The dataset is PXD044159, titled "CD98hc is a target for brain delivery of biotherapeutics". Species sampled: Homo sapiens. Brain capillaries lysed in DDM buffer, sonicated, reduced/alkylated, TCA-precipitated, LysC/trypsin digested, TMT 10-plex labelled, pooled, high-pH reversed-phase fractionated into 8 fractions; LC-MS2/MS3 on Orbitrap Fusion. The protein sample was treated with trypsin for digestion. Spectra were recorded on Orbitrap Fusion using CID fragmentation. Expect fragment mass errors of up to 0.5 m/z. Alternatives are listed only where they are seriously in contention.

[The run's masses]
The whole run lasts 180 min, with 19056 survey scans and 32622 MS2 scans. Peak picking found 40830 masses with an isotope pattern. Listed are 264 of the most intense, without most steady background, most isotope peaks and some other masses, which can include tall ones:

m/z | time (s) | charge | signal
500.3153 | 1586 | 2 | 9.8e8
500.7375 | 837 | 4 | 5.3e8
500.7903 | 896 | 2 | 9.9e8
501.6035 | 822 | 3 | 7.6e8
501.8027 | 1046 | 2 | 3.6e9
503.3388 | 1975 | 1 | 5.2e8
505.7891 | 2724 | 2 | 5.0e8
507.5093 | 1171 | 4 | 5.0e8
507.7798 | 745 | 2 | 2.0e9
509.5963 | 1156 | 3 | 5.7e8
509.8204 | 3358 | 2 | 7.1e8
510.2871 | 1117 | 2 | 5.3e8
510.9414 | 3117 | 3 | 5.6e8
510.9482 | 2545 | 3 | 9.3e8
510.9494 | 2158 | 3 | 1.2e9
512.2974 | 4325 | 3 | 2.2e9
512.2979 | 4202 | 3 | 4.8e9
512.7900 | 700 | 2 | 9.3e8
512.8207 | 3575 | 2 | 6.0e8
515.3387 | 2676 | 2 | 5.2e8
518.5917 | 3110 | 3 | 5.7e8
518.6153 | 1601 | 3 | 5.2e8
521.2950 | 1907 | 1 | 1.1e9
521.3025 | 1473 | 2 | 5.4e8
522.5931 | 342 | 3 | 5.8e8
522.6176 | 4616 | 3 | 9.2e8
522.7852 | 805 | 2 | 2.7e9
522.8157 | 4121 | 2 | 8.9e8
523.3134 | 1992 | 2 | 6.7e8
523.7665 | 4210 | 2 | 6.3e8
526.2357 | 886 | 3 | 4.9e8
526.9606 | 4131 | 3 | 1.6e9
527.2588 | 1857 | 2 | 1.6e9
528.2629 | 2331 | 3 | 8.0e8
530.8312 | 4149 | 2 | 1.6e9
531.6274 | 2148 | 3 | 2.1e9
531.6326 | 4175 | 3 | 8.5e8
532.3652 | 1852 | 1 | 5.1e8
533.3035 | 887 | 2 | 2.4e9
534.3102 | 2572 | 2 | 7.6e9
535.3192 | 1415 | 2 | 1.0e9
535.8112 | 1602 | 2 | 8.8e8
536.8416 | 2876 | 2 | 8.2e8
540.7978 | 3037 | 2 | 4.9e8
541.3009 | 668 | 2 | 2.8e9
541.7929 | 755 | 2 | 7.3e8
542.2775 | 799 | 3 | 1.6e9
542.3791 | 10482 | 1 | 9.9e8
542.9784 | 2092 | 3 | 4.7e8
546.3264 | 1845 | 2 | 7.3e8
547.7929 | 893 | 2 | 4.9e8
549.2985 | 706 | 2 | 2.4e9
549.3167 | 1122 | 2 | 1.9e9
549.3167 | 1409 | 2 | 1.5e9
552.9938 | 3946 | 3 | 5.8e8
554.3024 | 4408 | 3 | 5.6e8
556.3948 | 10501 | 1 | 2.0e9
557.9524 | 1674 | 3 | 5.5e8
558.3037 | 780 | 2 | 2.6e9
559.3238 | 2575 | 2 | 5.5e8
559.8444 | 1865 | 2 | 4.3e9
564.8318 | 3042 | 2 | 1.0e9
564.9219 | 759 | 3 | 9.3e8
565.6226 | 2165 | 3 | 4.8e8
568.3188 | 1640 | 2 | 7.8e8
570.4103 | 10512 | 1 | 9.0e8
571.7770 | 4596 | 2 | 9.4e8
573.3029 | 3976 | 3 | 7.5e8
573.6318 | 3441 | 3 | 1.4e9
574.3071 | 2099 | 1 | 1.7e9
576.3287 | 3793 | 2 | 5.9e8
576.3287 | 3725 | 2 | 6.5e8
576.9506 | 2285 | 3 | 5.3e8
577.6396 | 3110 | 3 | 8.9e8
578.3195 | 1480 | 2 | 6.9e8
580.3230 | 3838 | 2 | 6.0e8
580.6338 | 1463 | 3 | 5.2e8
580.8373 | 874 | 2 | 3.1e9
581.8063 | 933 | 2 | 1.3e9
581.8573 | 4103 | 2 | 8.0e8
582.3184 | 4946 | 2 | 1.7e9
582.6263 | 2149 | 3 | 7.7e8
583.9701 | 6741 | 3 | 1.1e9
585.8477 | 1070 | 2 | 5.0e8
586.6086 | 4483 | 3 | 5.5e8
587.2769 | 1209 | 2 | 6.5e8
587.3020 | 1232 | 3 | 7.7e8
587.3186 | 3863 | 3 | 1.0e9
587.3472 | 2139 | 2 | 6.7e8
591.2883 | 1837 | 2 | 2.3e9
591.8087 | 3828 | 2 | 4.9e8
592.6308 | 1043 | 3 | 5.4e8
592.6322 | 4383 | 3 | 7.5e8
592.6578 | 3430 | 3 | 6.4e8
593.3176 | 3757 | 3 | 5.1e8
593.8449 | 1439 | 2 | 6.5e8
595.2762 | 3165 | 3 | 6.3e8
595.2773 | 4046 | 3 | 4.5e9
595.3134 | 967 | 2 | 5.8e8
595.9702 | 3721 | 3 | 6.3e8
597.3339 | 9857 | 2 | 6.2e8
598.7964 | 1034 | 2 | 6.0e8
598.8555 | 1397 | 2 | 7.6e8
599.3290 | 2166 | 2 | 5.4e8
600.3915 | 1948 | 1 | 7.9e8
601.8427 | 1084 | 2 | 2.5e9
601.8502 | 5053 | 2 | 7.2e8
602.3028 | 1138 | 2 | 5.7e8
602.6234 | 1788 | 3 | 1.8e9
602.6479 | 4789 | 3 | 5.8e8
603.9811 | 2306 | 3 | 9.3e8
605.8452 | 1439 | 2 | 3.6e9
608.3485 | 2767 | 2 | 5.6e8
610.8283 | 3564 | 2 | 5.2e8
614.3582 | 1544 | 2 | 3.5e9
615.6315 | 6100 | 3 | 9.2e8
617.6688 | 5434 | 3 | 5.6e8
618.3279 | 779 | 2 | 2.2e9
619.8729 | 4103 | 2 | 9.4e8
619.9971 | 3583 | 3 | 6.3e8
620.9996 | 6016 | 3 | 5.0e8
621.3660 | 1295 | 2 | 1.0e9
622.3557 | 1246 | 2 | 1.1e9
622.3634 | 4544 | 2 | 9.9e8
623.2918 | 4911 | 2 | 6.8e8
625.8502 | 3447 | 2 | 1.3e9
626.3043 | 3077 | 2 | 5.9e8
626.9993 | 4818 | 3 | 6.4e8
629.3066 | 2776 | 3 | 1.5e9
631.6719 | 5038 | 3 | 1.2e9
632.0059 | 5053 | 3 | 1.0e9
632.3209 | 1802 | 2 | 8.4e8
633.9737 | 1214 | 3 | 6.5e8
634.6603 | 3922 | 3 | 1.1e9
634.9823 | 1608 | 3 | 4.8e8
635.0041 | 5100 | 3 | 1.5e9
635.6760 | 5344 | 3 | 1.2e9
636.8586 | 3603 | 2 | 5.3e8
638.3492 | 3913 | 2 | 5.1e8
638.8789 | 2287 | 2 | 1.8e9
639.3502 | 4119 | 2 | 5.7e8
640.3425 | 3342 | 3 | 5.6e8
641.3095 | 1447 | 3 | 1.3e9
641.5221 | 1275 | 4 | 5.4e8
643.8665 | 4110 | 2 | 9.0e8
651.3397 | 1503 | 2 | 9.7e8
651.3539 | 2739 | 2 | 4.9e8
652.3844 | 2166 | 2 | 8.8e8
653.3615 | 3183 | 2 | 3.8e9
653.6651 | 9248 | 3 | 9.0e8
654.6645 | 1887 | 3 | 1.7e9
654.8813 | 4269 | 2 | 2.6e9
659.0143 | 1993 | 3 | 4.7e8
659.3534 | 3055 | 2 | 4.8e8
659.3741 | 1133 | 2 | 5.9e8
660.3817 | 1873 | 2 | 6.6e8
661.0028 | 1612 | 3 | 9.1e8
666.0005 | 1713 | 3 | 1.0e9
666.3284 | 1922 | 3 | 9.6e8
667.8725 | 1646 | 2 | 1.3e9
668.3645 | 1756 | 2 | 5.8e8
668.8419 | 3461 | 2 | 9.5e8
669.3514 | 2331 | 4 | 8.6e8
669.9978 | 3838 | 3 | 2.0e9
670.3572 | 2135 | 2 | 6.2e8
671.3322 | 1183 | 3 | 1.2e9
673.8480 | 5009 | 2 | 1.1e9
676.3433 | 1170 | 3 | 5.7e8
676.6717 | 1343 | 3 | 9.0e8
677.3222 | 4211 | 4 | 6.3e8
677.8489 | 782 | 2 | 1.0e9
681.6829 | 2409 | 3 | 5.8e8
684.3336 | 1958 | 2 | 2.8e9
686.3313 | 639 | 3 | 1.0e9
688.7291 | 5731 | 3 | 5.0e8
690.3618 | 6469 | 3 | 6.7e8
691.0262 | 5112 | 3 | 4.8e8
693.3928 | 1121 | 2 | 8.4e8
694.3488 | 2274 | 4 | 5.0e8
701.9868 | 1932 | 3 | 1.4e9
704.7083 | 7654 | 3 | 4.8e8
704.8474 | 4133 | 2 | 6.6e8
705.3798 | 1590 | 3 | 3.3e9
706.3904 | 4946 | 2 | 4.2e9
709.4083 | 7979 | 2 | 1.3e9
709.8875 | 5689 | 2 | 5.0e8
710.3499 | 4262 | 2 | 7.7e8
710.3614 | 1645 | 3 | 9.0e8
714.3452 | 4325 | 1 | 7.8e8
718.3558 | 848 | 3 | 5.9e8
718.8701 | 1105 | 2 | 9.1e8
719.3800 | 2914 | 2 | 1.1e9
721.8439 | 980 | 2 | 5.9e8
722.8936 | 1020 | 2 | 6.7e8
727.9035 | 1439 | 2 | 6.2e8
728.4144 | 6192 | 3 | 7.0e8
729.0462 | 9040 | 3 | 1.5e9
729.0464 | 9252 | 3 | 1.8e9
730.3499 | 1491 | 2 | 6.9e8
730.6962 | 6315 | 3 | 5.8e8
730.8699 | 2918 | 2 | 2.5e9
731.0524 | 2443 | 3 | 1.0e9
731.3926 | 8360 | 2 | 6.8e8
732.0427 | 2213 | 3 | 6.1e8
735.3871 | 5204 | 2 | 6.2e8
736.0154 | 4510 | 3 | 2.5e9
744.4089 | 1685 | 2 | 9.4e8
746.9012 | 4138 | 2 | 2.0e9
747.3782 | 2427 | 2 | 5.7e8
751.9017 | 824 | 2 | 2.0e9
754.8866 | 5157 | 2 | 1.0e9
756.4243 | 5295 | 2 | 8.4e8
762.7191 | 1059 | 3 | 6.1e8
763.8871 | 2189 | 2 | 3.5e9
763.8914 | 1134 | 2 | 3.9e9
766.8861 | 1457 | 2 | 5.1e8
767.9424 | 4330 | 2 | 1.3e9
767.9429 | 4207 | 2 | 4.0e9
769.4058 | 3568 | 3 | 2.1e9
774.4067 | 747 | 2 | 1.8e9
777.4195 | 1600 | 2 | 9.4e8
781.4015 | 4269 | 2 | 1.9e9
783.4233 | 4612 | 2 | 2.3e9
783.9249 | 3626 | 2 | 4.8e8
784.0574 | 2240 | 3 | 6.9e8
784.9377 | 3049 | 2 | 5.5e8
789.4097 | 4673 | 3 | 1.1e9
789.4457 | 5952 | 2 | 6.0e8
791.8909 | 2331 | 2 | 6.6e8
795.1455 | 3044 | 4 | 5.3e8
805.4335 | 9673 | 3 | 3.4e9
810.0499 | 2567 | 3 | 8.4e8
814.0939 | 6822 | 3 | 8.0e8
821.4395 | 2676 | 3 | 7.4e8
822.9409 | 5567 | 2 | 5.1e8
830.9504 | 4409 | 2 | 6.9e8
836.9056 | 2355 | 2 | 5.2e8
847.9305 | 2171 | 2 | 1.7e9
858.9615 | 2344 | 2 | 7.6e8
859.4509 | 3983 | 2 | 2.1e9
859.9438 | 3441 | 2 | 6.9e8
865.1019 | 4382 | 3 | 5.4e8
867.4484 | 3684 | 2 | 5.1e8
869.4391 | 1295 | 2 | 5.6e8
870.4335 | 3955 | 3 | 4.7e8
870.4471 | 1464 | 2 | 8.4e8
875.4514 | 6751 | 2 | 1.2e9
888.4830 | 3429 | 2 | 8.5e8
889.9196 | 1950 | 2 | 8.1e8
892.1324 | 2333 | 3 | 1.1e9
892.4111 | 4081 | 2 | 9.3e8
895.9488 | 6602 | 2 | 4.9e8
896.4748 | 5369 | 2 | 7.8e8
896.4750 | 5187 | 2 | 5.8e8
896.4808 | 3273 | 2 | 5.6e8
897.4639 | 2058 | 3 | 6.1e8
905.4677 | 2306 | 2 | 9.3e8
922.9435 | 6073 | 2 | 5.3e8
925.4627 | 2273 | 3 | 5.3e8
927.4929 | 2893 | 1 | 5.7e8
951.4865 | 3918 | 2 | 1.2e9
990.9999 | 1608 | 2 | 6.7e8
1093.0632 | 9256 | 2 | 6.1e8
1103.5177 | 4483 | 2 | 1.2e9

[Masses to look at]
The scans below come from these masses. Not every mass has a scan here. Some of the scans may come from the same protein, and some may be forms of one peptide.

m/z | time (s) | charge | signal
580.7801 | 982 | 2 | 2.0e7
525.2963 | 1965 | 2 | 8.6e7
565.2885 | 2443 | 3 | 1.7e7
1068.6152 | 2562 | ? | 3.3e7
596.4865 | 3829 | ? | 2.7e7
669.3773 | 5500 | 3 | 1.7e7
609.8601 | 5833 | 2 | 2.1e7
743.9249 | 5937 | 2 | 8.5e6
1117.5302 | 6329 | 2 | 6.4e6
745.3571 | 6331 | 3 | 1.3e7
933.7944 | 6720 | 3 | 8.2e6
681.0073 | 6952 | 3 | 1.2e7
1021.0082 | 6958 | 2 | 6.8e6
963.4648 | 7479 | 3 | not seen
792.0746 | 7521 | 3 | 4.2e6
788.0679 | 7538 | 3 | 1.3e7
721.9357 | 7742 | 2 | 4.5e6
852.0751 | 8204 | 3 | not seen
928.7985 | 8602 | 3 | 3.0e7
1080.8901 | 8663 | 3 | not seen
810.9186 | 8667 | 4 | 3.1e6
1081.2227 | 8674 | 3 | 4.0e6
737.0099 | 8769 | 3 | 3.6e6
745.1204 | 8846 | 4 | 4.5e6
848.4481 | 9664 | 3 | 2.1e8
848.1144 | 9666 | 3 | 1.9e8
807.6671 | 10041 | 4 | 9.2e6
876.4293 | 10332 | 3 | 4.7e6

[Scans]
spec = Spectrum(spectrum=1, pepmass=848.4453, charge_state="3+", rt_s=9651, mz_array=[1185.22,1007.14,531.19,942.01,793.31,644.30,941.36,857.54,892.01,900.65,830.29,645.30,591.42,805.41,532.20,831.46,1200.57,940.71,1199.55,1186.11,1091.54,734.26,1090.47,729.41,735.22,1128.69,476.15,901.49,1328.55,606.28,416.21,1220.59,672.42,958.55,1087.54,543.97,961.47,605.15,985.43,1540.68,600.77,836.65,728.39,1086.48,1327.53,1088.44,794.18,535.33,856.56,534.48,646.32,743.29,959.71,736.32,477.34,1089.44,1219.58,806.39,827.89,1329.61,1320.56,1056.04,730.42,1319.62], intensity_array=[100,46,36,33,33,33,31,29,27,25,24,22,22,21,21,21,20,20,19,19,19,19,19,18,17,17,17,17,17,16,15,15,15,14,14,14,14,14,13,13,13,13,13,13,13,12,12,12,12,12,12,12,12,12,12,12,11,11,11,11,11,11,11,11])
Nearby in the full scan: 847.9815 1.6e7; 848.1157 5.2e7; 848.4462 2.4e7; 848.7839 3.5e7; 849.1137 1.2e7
Assignment: [+229.1629]-EQELQQTLQQEQSVLDQLR at M+1, probability 30% or [+229.1629]-EQELQQTLQ[+0.9840]QEQSVLDQLR, probability 20% or [+229.1629]-EQELQQTLQQEQ[+0.9840]SVLDQLR, probability 15% or [+229.1629]-EQELQQTLQQ[+0.9840]EQSVLDQLR, probability 10%
Assignments (first sequence):
* 531.19 = y4
* 793.31 = b11++
* 644.30 = y5
* 941.36 = b14-H2O++ or y8-NH3
* 900.65 = b13++
* 830.29 = y7
* 1199.55 = b8
* 729.41 = b4
* 416.21 = y3
* 672.42 = y11++
* 958.55 = y8
* 1087.54 = y9
* 985.43 = b6
* 728.39 = b10++
* 1086.48 = b7
* 1327.53 = b9
* 743.29 = y6
* 730.42 = b4 isotope

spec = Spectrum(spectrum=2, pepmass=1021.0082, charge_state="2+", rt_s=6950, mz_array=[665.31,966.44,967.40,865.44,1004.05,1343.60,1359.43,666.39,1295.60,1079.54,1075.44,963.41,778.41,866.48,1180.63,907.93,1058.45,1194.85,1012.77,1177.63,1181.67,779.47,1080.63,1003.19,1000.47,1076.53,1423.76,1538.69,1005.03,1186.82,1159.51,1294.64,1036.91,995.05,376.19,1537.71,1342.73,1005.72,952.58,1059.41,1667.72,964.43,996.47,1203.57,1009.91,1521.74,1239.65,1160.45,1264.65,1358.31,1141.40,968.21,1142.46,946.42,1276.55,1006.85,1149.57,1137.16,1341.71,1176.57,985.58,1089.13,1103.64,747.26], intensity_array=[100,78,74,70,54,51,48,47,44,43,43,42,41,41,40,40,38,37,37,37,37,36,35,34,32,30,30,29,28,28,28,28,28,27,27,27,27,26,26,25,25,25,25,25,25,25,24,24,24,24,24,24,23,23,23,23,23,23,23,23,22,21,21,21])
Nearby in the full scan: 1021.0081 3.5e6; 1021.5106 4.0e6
Assignment: NLFEDQNTLTSIC[+57.0215]EK[+229.1629], probability 99%
Assignments:
* 665.31 = y3
* 966.44 = y6
* 865.44 = y5
* 666.39 = y3 isotope
* 1079.54 = y7
* 1075.44 = b9
* 778.41 = y4
* 866.48 = y5 isotope
* 1180.63 = y8
* 907.93 = y13++
* 1058.45 = b9-NH3
* 1012.77 = parent-NH3++
* 1181.67 = y8 isotope
* 1080.63 = y7 isotope
* 1076.53 = b9 isotope
* 1538.69 = y11 isotope
* 1159.51 = b10-NH3
* 1294.64 = y9
* 376.19 = y1
* 1537.71 = y11
* 1059.41 = b9-NH3 isotope
* 1160.45 = b10-NH3 isotope
* 1276.55 = y9-H2O
* 1176.57 = b10
* 747.26 = b6

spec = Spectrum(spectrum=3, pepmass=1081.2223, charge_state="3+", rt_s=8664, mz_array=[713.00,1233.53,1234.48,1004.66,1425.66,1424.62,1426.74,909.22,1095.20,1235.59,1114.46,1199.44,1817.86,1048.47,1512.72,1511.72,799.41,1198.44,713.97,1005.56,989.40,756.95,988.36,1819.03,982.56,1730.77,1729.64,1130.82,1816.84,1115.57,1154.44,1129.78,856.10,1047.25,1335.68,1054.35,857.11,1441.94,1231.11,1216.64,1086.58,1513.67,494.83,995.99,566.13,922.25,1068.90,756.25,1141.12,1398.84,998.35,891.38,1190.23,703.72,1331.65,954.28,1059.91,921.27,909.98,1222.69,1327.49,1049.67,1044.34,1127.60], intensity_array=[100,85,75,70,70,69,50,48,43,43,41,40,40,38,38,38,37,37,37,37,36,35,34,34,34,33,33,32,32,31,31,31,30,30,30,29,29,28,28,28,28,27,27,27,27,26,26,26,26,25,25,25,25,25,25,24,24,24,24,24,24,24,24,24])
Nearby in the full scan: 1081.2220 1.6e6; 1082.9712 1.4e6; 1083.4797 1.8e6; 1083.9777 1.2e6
Assignment: [+229.1629]-EPEEGTLTFPAQSLSPEPLPQEEEK[+229.1629] at M+1, probability 95% or [+229.1629]-EPEEGTLTFPAQ[+0.9840]SLSPEPLPQEEEK[+229.1629], probability 5%
Assignments (first sequence):
* 713.00 = y10++
* 1233.53 = b9
* 1234.48 = b9 isotope
* 1004.66 = y16++
* 1425.66 = y10 isotope
* 1424.62 = y10
* 909.22 = b15++
* 1817.86 = b15 isotope
* 1512.72 = y11 isotope
* 1511.72 = y11
* 1198.44 = y8
* 988.36 = y6
* 1730.77 = b14 isotope
* 1729.64 = b14
* 1816.84 = b15
* 1441.94 = y24++
* 494.83 = y6++
* 995.99 = y16-NH3++ or y16-H2O++
* 1068.90 = y17-H2O++
* 756.25 = y11++ or b12-H2O++
* 891.38 = y5
* 1327.49 = y9

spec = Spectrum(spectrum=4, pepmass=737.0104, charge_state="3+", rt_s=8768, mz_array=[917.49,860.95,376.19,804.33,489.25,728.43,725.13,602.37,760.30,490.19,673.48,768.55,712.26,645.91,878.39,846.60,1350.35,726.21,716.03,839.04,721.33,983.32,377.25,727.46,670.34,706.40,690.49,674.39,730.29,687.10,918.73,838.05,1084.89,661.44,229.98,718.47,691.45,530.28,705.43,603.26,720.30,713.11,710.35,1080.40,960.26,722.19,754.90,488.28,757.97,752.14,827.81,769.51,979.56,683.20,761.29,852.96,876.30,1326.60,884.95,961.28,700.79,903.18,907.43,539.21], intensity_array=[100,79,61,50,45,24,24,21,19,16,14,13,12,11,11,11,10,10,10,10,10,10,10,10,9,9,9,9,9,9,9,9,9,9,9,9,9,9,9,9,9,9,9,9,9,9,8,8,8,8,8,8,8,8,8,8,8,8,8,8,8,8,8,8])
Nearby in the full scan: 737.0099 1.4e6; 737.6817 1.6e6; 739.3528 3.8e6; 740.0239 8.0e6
Assignment: MEC[+57.0215]PEIDC[+57.0215]EEGWALLK[+229.1629], probability 90%
Assignments:
* 917.49 = b15++
* 860.95 = b14++
* 376.19 = y1
* 804.33 = b13++
* 489.25 = y2
* 602.37 = y3
* 760.30 = b6
* 490.19 = y2 isotope
* 673.48 = y4
* 846.60 = y12++
* 1350.35 = b11
* 377.25 = y1 isotope
* 603.26 = y3 isotope
* 761.29 = b6 isotope

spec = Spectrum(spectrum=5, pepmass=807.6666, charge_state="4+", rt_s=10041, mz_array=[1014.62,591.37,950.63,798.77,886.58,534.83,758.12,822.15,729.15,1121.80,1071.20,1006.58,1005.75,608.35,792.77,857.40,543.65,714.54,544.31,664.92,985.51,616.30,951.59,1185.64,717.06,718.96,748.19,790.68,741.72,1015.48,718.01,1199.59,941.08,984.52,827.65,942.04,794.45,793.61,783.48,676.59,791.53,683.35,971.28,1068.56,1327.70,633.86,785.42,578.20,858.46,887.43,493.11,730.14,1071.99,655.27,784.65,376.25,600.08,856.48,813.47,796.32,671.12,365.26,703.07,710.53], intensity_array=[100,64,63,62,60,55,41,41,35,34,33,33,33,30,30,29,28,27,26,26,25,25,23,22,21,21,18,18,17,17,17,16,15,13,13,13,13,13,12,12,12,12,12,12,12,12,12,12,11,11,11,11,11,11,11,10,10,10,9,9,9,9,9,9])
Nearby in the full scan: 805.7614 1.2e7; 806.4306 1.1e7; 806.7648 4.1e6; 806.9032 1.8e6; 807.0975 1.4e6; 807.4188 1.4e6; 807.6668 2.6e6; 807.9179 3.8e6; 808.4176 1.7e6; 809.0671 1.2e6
Assignment: [+229.1629]-EQELQQTLQQEQSVLDQLRGEAEAAR at M+1, probability 90%
Assignments:
* 1014.62 = y18++
* 591.37 = y16+++
* 950.63 = y17++
* 886.58 = y16++
* 758.12 = y14++
* 822.15 = y15++
* 729.15 = b4
* 1121.80 = y20++
* 1071.20 = y19++
* 1006.58 = b15++
* 608.35 = y11++
* 857.40 = b5
* 714.54 = y13++ or y19+++
* 985.51 = b6
* 616.30 = b3
* 1185.64 = y21++
* 748.19 = y20+++
* 1199.59 = b8
* 941.08 = b14-H2O++
* 1068.56 = b7-H2O
* 1327.70 = b9
* 858.46 = b5 isotope
* 730.14 = b4 isotope

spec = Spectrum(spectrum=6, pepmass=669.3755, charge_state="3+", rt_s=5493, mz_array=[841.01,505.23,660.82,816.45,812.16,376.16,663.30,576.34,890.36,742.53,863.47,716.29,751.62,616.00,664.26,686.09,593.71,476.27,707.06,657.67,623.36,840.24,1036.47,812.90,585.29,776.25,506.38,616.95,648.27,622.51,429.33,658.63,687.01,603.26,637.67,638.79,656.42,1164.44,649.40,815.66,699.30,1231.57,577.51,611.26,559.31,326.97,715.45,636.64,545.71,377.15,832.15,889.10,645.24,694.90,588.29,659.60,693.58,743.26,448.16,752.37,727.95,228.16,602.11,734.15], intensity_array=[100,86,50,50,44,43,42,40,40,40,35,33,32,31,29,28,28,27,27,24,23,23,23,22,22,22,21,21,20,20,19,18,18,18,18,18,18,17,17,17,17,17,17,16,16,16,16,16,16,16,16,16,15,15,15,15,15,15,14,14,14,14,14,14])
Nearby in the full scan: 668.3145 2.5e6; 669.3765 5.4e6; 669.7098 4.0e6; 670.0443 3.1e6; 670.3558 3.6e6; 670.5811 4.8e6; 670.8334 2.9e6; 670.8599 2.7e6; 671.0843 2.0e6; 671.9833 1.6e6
Assignment: AGVVGPELHEQLLSAEK[+229.1629], probability 99%
Assignments:
* 505.23 = y2
* 812.16 = y12++
* 376.16 = y1
* 663.30 = y4
* 576.34 = y3
* 890.36 = y14++
* 742.53 = b15-H2O++
* 716.29 = b14++
* 751.62 = b15++
* 616.00 = b12++
* 593.71 = y14+++
* 840.24 = y13++
* 776.25 = y5
* 506.38 = y2 isotope
* 699.30 = y10++
* 577.51 = y3 isotope
* 559.31 = b11++ or y3-NH3
* 326.97 = b4
* 377.15 = y1 isotope
* 645.24 = y4-H2O
* 228.16 = b3

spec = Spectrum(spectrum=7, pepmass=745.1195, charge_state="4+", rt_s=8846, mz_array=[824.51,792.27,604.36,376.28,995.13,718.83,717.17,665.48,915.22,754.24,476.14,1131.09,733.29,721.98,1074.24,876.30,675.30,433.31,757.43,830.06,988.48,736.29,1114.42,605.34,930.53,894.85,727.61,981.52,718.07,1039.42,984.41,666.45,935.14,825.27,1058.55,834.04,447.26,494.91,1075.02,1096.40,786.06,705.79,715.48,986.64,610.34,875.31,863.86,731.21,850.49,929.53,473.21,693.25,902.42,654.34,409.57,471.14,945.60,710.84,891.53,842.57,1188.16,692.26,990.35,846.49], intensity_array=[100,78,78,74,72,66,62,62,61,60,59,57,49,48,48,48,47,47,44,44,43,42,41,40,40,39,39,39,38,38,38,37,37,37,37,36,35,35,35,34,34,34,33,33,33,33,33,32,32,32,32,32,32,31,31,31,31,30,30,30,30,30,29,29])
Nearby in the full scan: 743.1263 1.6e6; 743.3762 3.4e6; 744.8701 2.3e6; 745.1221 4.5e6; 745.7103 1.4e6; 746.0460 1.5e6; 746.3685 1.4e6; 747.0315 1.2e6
Assignment: [+229.1629]-LQM[+15.9949]EAGLC[+57.0215]EEQLNQADALLQSDVR at M+1, probability 80%
Assignments:
* 824.51 = b12++
* 604.36 = y5
* 995.13 = y17++
* 717.17 = y6
* 665.48 = y12++
* 915.22 = y16++
* 476.14 = y4
* 721.98 = y13++
* 1074.24 = b17++
* 988.48 = b7
* 605.34 = y5 isotope
* 786.06 = y14++
* 875.31 = b6
* 850.49 = y15++
* 471.14 = b2
* 945.60 = b14++

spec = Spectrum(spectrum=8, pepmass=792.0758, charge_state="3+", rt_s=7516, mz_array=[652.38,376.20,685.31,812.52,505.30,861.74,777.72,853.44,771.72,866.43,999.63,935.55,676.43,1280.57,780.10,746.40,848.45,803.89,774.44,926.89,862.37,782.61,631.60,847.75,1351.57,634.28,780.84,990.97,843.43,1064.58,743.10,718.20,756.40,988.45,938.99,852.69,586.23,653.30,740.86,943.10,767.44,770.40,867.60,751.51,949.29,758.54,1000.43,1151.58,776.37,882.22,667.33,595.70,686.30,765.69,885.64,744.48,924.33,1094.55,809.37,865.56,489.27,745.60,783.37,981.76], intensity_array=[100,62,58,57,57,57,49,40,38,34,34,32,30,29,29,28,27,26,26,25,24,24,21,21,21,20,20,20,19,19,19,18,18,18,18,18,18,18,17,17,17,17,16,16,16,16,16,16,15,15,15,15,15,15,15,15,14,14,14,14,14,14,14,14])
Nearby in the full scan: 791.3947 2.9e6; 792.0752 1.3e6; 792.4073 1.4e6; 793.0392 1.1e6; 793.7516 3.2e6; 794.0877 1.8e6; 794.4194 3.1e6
Assignment: [+229.1629]-GGELVYTDSEAR[+0.9840]DVFEK[+229.1629], probability 90%
Assignments:
* 652.38 = y3
* 376.20 = y1
* 685.31 = b5
* 812.52 = b13++
* 505.30 = y2
* 861.74 = b14++
* 866.43 = y5
* 935.55 = b15++
* 676.43 = b11++
* 1280.57 = b10
* 848.45 = b6
* 1351.57 = b11
* 634.28 = y3-H2O
* 990.97 = b16-H2O++
* 1064.58 = b8
* 586.23 = b4
* 653.30 = y3 isotope
* 867.60 = y5 isotope
* 751.51 = y4
* 1151.58 = b9
* 667.33 = b5-H2O or b11-H2O++
* 686.30 = b5 isotope
* 1094.55 = y7

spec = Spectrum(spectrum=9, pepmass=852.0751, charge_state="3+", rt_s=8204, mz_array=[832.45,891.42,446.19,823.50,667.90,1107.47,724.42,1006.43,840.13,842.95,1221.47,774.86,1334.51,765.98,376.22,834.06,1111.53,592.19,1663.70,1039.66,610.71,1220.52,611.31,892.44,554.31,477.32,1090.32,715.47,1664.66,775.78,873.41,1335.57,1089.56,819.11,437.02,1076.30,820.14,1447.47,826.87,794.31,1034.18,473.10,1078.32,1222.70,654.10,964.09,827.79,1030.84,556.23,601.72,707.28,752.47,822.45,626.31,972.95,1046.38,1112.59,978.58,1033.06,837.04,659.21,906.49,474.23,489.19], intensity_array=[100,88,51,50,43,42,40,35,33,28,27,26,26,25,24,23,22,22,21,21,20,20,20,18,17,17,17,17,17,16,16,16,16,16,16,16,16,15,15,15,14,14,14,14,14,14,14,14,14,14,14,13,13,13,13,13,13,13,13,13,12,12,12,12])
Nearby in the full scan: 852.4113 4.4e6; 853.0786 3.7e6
Assignment: RGLFDEEMNEILTDPSDDTK[+229.1629], probability 99%
Assignments:
* 832.45 = b14++
* 891.42 = y6
* 446.19 = y6++ or a4
* 823.50 = b14-H2O++
* 667.90 = b11++
* 1107.47 = y8
* 724.42 = b12++
* 1006.43 = y7
* 1221.47 = b10
* 774.86 = b13++
* 1334.51 = b11
* 765.98 = b13-H2O++
* 376.22 = y1
* 592.19 = y3
* 1663.70 = b14
* 1039.66 = b18++
* 1220.52 = y9
* 611.31 = b10++
* 892.44 = y6 isotope
* 554.31 = y8++
* 477.32 = y2
* 715.47 = b12-H2O++
* 1664.66 = b14 isotope
* 873.41 = y6-H2O
* 1335.57 = b11 isotope
* 794.31 = y5
* 707.28 = y4
* 972.95 = b17-H2O++

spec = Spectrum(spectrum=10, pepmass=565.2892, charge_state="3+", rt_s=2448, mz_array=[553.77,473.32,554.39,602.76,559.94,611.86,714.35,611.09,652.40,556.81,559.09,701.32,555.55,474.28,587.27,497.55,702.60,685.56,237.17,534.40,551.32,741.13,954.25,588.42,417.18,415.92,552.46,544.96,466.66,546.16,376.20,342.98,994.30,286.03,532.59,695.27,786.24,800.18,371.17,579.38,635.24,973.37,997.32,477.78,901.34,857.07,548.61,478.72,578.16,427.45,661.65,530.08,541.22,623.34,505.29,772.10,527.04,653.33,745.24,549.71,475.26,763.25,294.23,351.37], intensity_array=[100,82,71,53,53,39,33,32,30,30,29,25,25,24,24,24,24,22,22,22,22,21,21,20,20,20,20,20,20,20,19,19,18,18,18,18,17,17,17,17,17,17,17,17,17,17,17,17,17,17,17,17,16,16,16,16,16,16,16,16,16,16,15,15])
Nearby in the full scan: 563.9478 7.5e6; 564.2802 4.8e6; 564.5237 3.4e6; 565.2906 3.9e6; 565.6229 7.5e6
Assignment: EHDPVGQMVNNPK[+229.1629], probability 99%
Assignments:
* 473.32 = y2
* 554.39 = b10++
* 714.35 = y11++
* 611.09 = b11++
* 701.32 = y4
* 474.28 = y2 isotope
* 587.27 = y3
* 376.20 = y1
* 635.24 = b6
* 578.16 = b5
* 763.25 = b7

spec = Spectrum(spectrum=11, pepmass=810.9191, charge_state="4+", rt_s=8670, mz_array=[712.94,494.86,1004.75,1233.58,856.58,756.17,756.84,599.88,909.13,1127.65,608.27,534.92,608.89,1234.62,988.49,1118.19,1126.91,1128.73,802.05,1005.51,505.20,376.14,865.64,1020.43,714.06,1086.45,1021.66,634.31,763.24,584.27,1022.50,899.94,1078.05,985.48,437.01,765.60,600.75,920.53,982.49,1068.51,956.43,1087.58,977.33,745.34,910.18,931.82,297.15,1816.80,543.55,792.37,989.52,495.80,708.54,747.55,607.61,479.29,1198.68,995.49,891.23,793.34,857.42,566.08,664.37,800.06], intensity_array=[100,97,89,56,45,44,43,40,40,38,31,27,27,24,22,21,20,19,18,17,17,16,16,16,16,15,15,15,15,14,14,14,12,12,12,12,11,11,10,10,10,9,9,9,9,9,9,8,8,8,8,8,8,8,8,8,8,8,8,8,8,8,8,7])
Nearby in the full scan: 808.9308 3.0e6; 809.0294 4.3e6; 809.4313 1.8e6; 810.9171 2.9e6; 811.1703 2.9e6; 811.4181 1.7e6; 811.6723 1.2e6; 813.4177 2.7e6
Assignment: [+229.1629]-EPEEGTLTFPAQSLSPEPLPQEEEK[+229.1629], probability 99%
Assignments:
* 712.94 = y10++
* 494.86 = y6++
* 1004.75 = y16++
* 1233.58 = b9
* 856.58 = y13++
* 756.17 = b12-H2O++ or y11++
* 599.88 = y8++
* 909.13 = b15++
* 1234.62 = b9 isotope
* 988.49 = y6
* 1118.19 = b19-H2O++
* 1126.91 = b19++
* 505.20 = y2
* 376.14 = y1
* 865.64 = b14++
* 1086.45 = b8
* 634.31 = y3
* 763.24 = y4
* 899.94 = b15-H2O++
* 1078.05 = y17++
* 985.48 = b7
* 765.60 = b12++
* 920.53 = y14++
* 1068.51 = b8-H2O
* 956.43 = y15++
* 1087.58 = b8 isotope
* 745.34 = y4-H2O
* 1816.80 = b15
* 989.52 = y6 isotope
* 1198.68 = y8
* 995.49 = y16-H2O++
* 891.23 = y5
* 664.37 = y9++
* 800.06 = b13-H2O++

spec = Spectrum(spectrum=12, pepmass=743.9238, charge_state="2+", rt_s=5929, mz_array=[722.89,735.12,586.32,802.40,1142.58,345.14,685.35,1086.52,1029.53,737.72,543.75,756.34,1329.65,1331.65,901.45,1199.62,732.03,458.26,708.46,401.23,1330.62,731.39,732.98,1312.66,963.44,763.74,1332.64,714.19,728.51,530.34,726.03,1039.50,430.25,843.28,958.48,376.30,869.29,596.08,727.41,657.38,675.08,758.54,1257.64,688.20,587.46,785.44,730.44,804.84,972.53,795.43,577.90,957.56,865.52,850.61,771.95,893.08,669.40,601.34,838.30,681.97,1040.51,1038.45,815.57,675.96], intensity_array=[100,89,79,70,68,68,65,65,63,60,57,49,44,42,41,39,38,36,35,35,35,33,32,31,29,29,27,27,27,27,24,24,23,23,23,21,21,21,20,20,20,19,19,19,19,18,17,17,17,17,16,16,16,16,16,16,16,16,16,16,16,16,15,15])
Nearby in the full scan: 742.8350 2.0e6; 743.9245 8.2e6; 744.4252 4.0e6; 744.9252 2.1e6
Assignment: [+229.1629]-DIQVASNEILR, probability 99%
Assignments:
* 735.12 = parent-H2O++
* 586.32 = b3
* 802.40 = y7
* 1142.58 = y10
* 345.14 = b1
* 685.35 = b4
* 1086.52 = b8
* 1029.53 = y9
* 756.34 = b5
* 901.45 = y8
* 1199.62 = b9
* 458.26 = b2
* 401.23 = y3
* 731.39 = y6
* 1312.66 = b10
* 530.34 = y4
* 430.25 = a2
* 657.38 = a4
* 587.46 = b3 isotope
* 957.56 = b7

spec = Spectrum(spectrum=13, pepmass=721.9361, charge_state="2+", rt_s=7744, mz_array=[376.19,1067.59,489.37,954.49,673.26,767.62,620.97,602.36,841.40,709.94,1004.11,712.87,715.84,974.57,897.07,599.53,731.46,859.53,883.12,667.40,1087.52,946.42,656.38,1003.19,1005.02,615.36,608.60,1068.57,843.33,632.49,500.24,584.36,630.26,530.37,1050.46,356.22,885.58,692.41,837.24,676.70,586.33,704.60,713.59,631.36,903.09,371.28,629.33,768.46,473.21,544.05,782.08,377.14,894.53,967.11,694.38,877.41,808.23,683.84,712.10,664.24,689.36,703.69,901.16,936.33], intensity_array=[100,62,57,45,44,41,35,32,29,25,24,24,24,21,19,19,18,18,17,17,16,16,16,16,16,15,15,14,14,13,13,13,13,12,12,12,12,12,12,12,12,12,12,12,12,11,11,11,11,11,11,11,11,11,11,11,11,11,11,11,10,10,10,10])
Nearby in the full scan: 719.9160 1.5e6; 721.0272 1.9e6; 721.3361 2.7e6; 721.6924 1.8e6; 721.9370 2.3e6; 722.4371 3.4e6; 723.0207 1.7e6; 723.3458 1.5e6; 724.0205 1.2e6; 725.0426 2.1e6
Assignment: ILELDQELIK[+229.1629], probability 99%
Assignments:
* 376.19 = y1
* 1067.59 = b9
* 489.37 = y2
* 954.49 = b8
* 602.36 = y3
* 841.40 = b7
* 712.87 = parent-H2O++
* 974.57 = y6
* 731.46 = y4
* 859.53 = y5
* 1087.52 = y7
* 1068.57 = b9 isotope
* 584.36 = b5 or y3-H2O
* 356.22 = b3
* 377.14 = y1 isotope
* 694.38 = b6-H2O

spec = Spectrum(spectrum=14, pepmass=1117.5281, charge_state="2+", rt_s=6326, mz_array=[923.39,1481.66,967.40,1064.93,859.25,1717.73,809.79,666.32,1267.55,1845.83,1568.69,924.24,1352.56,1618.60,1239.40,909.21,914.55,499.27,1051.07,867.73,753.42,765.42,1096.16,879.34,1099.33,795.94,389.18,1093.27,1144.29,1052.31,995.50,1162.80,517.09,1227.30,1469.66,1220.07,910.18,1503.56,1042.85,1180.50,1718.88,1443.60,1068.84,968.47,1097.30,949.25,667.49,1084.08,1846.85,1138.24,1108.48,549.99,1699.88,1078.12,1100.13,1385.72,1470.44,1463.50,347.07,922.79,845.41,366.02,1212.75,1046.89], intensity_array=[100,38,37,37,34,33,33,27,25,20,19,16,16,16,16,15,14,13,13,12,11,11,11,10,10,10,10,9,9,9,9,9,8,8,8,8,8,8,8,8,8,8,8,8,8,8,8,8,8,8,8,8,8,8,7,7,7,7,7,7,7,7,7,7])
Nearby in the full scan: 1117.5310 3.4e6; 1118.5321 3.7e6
Assignment: [+229.1629]-ASYDVSDSGQLEHVQPWS, probability 99%
Assignments:
* 923.39 = b15++
* 1481.66 = b12
* 967.40 = b7
* 1064.93 = b17++
* 859.25 = b14++
* 1717.73 = b14
* 809.79 = b13++
* 666.32 = b4
* 1267.55 = y11
* 1845.83 = b15
* 1568.69 = y14
* 1352.56 = b11
* 1618.60 = b13
* 1239.40 = b10
* 499.27 = y4-H2O
* 753.42 = y6
* 765.42 = b5
* 389.18 = y3
* 995.50 = y8
* 517.09 = y4
* 1469.66 = y13
* 1180.50 = y10
* 1718.88 = b14 isotope
* 968.47 = b7 isotope
* 949.25 = b7-H2O
* 667.49 = b4 isotope
* 1108.48 = parent-H2O++
* 1699.88 = b14-H2O
* 1463.50 = b12-H2O

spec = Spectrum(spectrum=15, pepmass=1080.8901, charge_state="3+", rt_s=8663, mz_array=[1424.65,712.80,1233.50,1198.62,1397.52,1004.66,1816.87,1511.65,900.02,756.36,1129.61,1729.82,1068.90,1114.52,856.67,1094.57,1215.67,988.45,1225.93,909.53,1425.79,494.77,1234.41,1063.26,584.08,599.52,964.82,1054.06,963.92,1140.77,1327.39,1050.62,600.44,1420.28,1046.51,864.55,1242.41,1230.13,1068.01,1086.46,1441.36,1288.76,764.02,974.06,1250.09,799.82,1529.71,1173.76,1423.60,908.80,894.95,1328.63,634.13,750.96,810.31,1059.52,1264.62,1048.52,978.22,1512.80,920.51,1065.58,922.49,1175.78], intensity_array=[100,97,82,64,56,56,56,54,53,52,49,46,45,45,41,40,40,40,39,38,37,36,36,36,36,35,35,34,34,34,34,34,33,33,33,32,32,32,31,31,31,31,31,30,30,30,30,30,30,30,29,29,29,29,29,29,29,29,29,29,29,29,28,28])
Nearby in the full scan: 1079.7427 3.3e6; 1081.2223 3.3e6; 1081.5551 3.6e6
Same neutral mass as scan 11, in a different charge state and at about the same time. The peaks in common include that scan's y3, y6, y6++, y8, y10++, y13++, y14++ and y16++.
Assignment: [+229.1629]-EPEEGTLTFPAQSLSPEPLPQEEEK[+229.1629], probability 99%
Assignments:
* 1424.65 = y10
* 712.80 = y10++
* 1233.50 = b9
* 1198.62 = y8
* 1004.66 = y16++
* 1816.87 = b15
* 1511.65 = y11
* 900.02 = b15-H2O++
* 756.36 = b12-H2O++ or y11++
* 1729.82 = b14
* 856.67 = y13++
* 988.45 = y6
* 1425.79 = y10 isotope
* 494.77 = y6++
* 1234.41 = b9 isotope
* 1086.46 = b8
* 799.82 = b13-H2O++
* 1529.71 = b12
* 908.80 = b15++
* 634.13 = y3
* 1264.62 = y21++
* 1512.80 = y11 isotope
* 920.51 = y14++
* 1175.78 = b20++

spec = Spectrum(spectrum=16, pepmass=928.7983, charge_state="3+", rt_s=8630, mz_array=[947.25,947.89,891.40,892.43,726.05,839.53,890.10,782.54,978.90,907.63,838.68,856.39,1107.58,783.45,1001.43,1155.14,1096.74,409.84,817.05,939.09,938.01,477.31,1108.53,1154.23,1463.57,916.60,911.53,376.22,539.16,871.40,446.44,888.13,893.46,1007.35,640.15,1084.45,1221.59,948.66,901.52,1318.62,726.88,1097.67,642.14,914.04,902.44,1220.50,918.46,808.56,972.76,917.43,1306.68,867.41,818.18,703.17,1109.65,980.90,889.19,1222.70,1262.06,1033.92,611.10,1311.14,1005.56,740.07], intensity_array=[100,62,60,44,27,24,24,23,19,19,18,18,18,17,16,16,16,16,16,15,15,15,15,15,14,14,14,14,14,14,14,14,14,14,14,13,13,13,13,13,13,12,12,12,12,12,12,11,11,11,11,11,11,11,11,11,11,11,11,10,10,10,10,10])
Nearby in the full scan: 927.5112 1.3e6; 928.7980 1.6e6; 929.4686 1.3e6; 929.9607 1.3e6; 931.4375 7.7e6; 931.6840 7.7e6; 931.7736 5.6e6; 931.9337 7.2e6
Assignment: [+229.1629]-RGLFDEEMNEILTDPSDDTK[+229.1629] at M+1, probability 85%
Assignments:
* 947.25 = b14++
* 891.40 = y6
* 892.43 = y6 isotope
* 726.05 = b10++
* 782.54 = b11++
* 1107.58 = y8
* 1096.74 = b17++
* 409.84 = b5++
* 477.31 = y2
* 1108.53 = y8 isotope
* 1154.23 = b18++
* 376.22 = y1
* 446.44 = y6++
* 1220.50 = y9
* 611.10 = y9++

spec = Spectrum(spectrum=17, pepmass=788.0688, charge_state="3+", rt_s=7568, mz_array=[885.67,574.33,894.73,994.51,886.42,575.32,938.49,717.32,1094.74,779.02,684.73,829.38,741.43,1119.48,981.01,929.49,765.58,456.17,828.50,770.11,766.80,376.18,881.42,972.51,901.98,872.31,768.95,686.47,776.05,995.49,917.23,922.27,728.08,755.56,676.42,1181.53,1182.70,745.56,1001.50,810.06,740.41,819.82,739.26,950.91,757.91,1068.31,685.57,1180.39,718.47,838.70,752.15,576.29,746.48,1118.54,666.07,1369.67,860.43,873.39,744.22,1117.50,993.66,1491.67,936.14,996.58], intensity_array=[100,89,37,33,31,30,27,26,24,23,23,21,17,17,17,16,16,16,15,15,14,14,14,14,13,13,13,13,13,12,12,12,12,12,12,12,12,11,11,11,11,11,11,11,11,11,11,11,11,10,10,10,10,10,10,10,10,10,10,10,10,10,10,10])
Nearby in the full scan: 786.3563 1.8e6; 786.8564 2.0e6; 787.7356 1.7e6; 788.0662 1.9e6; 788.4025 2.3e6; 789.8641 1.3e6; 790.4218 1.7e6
Assignment: [+229.1629]-MEEVYLPDNINEGQVQVR, probability 85%
Assignments:
* 994.51 = b6
* 717.32 = b10++
* 1094.74 = b17++
* 684.73 = y12++
* 741.43 = y13++
* 981.01 = b15++
* 929.49 = y8
* 765.58 = b11-H2O++
* 881.42 = b5
* 872.31 = y15++
* 686.47 = y6
* 995.49 = b6 isotope
* 1001.50 = y17++

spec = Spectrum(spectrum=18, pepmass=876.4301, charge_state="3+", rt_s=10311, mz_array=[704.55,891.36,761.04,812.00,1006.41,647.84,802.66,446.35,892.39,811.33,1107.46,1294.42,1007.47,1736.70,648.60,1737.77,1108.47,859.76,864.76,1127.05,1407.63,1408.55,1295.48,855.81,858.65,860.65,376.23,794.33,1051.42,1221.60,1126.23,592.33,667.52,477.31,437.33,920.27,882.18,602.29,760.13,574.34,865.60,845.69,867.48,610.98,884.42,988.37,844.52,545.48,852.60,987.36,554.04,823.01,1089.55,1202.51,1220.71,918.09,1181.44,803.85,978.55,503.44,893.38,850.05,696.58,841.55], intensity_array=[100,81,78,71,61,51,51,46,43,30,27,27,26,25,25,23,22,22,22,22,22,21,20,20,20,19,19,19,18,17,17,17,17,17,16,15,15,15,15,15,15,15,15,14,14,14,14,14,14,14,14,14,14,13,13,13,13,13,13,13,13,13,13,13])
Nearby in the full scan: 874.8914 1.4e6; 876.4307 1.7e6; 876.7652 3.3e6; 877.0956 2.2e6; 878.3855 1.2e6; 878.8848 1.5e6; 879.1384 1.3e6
Against scan 9, the neutral mass is about 73.07 Da heavier. Recurring here: that scan's y1, y2, y3, y5, y6, y7 and y8. Moved by the same mass, divided by the ion's charge: that scan's b10 to 1294.42 (b9 here), b10++ to 647.84 (b9++ here), b11 to 1407.63 (b10 here), b11++ to 704.55 (b10++ here), b12++ to 761.04 (b11++ here).
Assignment: [+229.1629]-GLFDEEMNEILTDPSDDTK[+229.1629], probability 99%
Assignments:
* 704.55 = b10++
* 891.36 = y6
* 761.04 = b11++
* 1006.41 = y7
* 647.84 = b9++
* 802.66 = b12-H2O++
* 446.35 = y6++
* 892.39 = y6 isotope
* 811.33 = b12++
* 1107.46 = y8
* 1294.42 = b9
* 1007.47 = y7 isotope
* 1736.70 = b13
* 1737.77 = b13 isotope
* 1108.47 = y8 isotope
* 1407.63 = b10
* 1408.55 = b10 isotope
* 1295.48 = b9 isotope
* 376.23 = y1
* 794.33 = y5
* 1051.42 = b7
* 592.33 = y3
* 667.52 = y10++
* 477.31 = y2
* 920.27 = b6
* 610.98 = y9++
* 988.37 = y7-H2O
* 1202.51 = y9-H2O

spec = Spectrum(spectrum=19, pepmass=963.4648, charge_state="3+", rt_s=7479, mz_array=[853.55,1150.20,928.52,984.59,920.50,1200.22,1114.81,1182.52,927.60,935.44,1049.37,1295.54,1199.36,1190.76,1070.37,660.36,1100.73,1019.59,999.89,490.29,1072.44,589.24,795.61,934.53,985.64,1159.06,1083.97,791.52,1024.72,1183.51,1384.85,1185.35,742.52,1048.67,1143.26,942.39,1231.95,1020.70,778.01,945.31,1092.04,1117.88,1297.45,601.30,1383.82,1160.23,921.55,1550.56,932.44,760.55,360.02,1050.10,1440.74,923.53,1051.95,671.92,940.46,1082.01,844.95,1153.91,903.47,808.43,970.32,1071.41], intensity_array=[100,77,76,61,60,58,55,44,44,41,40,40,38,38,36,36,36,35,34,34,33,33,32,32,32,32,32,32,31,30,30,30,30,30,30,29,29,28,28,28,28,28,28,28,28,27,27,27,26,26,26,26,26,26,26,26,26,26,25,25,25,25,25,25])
Assignment: [+229.1629]-LRGDDEEGEC[+57.0215]SIDYVEMAVNK[+229.1629] at M+1, probability 90%
Assignments:
* 853.55 = b13++
* 1150.20 = b18++
* 984.59 = b15++
* 920.50 = y6
* 1114.81 = b17++
* 1182.52 = y8
* 1049.37 = b16++
* 1199.36 = b19++
* 660.36 = y4
* 1019.59 = y7
* 490.29 = y2
* 589.24 = y3
* 791.52 = y5
* 1183.51 = y8 isotope
* 1020.70 = y7 isotope
* 921.55 = y6 isotope
* 1051.95 = y16++
* 903.47 = y6-NH3

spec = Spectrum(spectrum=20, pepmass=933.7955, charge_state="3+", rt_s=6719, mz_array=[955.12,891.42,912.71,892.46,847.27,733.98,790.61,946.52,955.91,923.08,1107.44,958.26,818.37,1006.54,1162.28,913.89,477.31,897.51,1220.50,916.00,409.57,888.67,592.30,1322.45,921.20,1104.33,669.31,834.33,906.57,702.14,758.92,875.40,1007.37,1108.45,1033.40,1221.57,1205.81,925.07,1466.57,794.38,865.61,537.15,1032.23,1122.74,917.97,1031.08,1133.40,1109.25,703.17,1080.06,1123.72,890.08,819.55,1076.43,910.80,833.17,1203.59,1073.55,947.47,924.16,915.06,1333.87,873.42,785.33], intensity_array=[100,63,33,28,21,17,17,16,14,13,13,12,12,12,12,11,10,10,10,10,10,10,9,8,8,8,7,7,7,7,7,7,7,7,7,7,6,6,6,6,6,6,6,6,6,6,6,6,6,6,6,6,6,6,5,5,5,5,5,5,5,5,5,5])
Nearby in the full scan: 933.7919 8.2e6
Compared with scan 9, this peptide measures about 245.16 Da heavier. Shared peaks include that scan's y2, y3, y5, y6, y7, y8 and y9. Shifted by that mass, divided by the ion's charge: scan 9's b10 to 1466.57, b10++ to 733.98, b11++ to 790.61, b12++ to 847.27, b13++ to 897.51.
Assignment: [+229.1629]-RGLFDEEM[+15.9949]NEILTDPSDDTK[+229.1629], probability 99%
Assignments:
* 955.12 = b14++
* 891.42 = y6
* 892.46 = y6 isotope
* 847.27 = b12++
* 733.98 = b10++
* 790.61 = b11++
* 1107.44 = y8
* 818.37 = b5
* 1006.54 = y7
* 1162.28 = b18++
* 477.31 = y2
* 897.51 = b13++
* 1220.50 = y9
* 409.57 = b5++
* 888.67 = b13-H2O++
* 592.30 = y3
* 669.31 = b9++
* 1007.37 = y7 isotope
* 1108.45 = y8 isotope
* 1221.57 = y9 isotope
* 1466.57 = b10
* 794.38 = y5
* 819.55 = b5 isotope
* 1076.43 = b7
* 873.42 = y6-H2O

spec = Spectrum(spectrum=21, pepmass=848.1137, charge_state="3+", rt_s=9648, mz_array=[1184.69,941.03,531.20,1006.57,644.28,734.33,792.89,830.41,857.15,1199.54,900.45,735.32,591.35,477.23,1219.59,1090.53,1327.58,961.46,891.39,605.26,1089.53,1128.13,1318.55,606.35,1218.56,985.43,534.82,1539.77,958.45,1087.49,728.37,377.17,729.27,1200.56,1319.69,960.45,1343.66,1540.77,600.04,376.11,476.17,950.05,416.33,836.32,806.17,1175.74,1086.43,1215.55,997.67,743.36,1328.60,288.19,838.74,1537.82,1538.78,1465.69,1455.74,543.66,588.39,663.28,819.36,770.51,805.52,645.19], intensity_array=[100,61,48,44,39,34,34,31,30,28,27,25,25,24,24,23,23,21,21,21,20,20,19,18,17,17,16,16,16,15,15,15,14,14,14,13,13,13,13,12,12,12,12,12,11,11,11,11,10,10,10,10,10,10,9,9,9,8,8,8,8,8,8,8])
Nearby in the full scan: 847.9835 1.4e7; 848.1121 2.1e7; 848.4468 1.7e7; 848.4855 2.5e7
Assignment: [+229.1629]-EQELQQTLQQEQSVLDQLR, probability 99%
Assignments:
* 1184.69 = b18++
* 941.03 = b14-H2O++
* 531.20 = y4
* 1006.57 = b15++
* 644.28 = y5
* 792.89 = b11++
* 830.41 = y7
* 857.15 = b12++
* 1199.54 = b8
* 900.45 = b13++
* 1327.58 = b9
* 891.39 = b13-H2O++
* 1128.13 = b17++
* 985.43 = b6
* 1539.77 = y13-H2O
* 958.45 = y8
* 1087.49 = y9
* 728.37 = b10++
* 1200.56 = b8 isotope
* 1343.66 = y11
* 1540.77 = y13-H2O isotope
* 950.05 = b14++
* 1175.74 = b18-H2O++
* 1086.43 = b7
* 1215.55 = y10
* 997.67 = b15-H2O++
* 743.36 = y6
* 1328.60 = b9 isotope
* 288.19 = y2
* 1455.74 = b10
* 663.28 = y11-H2O++
* 770.51 = y13-H2O++
* 645.19 = y5 isotope

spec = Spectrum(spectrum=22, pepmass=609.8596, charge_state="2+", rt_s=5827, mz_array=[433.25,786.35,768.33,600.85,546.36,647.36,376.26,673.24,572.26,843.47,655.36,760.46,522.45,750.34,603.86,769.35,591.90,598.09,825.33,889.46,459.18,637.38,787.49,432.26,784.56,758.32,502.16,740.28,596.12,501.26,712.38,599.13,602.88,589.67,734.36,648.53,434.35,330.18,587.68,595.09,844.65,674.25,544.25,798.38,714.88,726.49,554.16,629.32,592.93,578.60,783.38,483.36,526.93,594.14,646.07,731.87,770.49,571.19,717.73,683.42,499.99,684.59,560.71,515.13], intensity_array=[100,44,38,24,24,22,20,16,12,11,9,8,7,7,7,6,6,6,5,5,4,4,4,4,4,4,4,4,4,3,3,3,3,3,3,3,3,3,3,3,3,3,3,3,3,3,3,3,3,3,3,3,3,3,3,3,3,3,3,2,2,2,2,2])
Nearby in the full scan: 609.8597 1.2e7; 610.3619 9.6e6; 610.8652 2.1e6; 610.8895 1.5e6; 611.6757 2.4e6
Assignment: SELELTLGK[+229.1629], probability 99%
Assignments:
* 433.25 = y2
* 786.35 = b7
* 768.33 = b7-H2O
* 600.85 = parent-H2O++
* 546.36 = y3
* 647.36 = y4
* 376.26 = y1
* 673.24 = b6
* 572.26 = b5
* 843.47 = b8
* 655.36 = b6-H2O
* 760.46 = y5
* 769.35 = b7-H2O isotope
* 889.46 = y6
* 459.18 = b4
* 787.49 = b7 isotope
* 648.53 = y4 isotope
* 434.35 = y2 isotope
* 330.18 = b3
* 844.65 = b8 isotope
* 674.25 = b6 isotope

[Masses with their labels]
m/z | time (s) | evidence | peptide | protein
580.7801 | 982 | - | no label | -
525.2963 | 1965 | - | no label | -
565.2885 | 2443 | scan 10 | EHDPVGQMVNNPK[+229.1629] | CSE1L
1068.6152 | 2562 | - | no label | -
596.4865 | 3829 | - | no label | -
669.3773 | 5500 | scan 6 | AGVVGPELHEQLLSAEK[+229.1629] | PLEC
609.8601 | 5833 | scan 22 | SELELTLGK[+229.1629] | PLEC
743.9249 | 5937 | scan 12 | [+229.1629]-DIQVASNEILR | ENTPD1
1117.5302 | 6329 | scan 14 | [+229.1629]-ASYDVSDSGQLEHVQPWS | PFKP
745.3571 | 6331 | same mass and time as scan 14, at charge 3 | [+229.1629]-ASYDVSDSGQLEHVQPWS | PFKP
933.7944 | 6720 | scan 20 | [+229.1629]-RGLFDEEM[+15.9949]NEILTDPSDDTK[+229.1629] | PLEC
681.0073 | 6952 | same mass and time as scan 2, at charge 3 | NLFEDQNTLTSIC[+57.0215]EK[+229.1629] | CSE1L
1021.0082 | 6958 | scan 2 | NLFEDQNTLTSIC[+57.0215]EK[+229.1629] | CSE1L
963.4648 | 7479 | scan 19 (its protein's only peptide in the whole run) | [+229.1629]-LRGDDEEGEC[+57.0215]SIDYVEMAVNK[+229.1629] at M+1 | ALDH1L1 (rests on one peptide)
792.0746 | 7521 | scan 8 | [+229.1629]-GGELVYTDSEAR[+0.9840]DVFEK[+229.1629] | PLEC
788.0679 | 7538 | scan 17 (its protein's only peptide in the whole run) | [+229.1629]-MEEVYLPDNINEGQVQVR | PTGR2 (rests on one peptide)
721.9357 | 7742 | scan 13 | ILELDQELIK[+229.1629] | RAD50
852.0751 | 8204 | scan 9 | RGLFDEEMNEILTDPSDDTK[+229.1629] | PLEC
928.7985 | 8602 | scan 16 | [+229.1629]-RGLFDEEMNEILTDPSDDTK[+229.1629] at M+1 | PLEC
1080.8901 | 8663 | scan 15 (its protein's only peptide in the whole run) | [+229.1629]-EPEEGTLTFPAQSLSPEPLPQEEEK[+229.1629] | APBB1 (rests on one peptide)
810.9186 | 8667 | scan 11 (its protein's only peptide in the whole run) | [+229.1629]-EPEEGTLTFPAQSLSPEPLPQEEEK[+229.1629] | APBB1 (rests on one peptide)
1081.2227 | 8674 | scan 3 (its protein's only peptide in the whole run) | [+229.1629]-EPEEGTLTFPAQSLSPEPLPQEEEK[+229.1629] at M+1 | APBB1 (rests on one peptide)
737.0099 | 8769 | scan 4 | MEC[+57.0215]PEIDC[+57.0215]EEGWALLK[+229.1629] | IFIT1
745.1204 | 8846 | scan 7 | [+229.1629]-LQM[+15.9949]EAGLC[+57.0215]EEQLNQADALLQSDVR at M+1 (uncertain) | PLEC, if the peptide is right
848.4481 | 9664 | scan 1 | [+229.1629]-EQELQQTLQQEQSVLDQLR at M+1 (only a guess) | PLEC, if the peptide is right
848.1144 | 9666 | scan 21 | [+229.1629]-EQELQQTLQQEQSVLDQLR | PLEC
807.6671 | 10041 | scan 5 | [+229.1629]-EQELQQTLQQEQSVLDQLRGEAEAAR at M+1 | PLEC
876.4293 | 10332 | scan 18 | [+229.1629]-GLFDEEMNEILTDPSDDTK[+229.1629] | PLEC

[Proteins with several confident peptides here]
- Scans 2 and 10: 2 peptides of Exportin-2 (CSE1L, P55060). These scans cover residues 332-346 and 913-925 of its 971 residues.
- Scans 5, 6, 8, 9, 16, 18, 20, 21 and 22: 7 peptides of Plectin (PLEC, Q15149). These scans cover residues 1202-1210, 2199-2224, 3028-3044, 3552-3568 and 4206-4225 of its 4684 residues. Scans 1 and 7 may belong here too.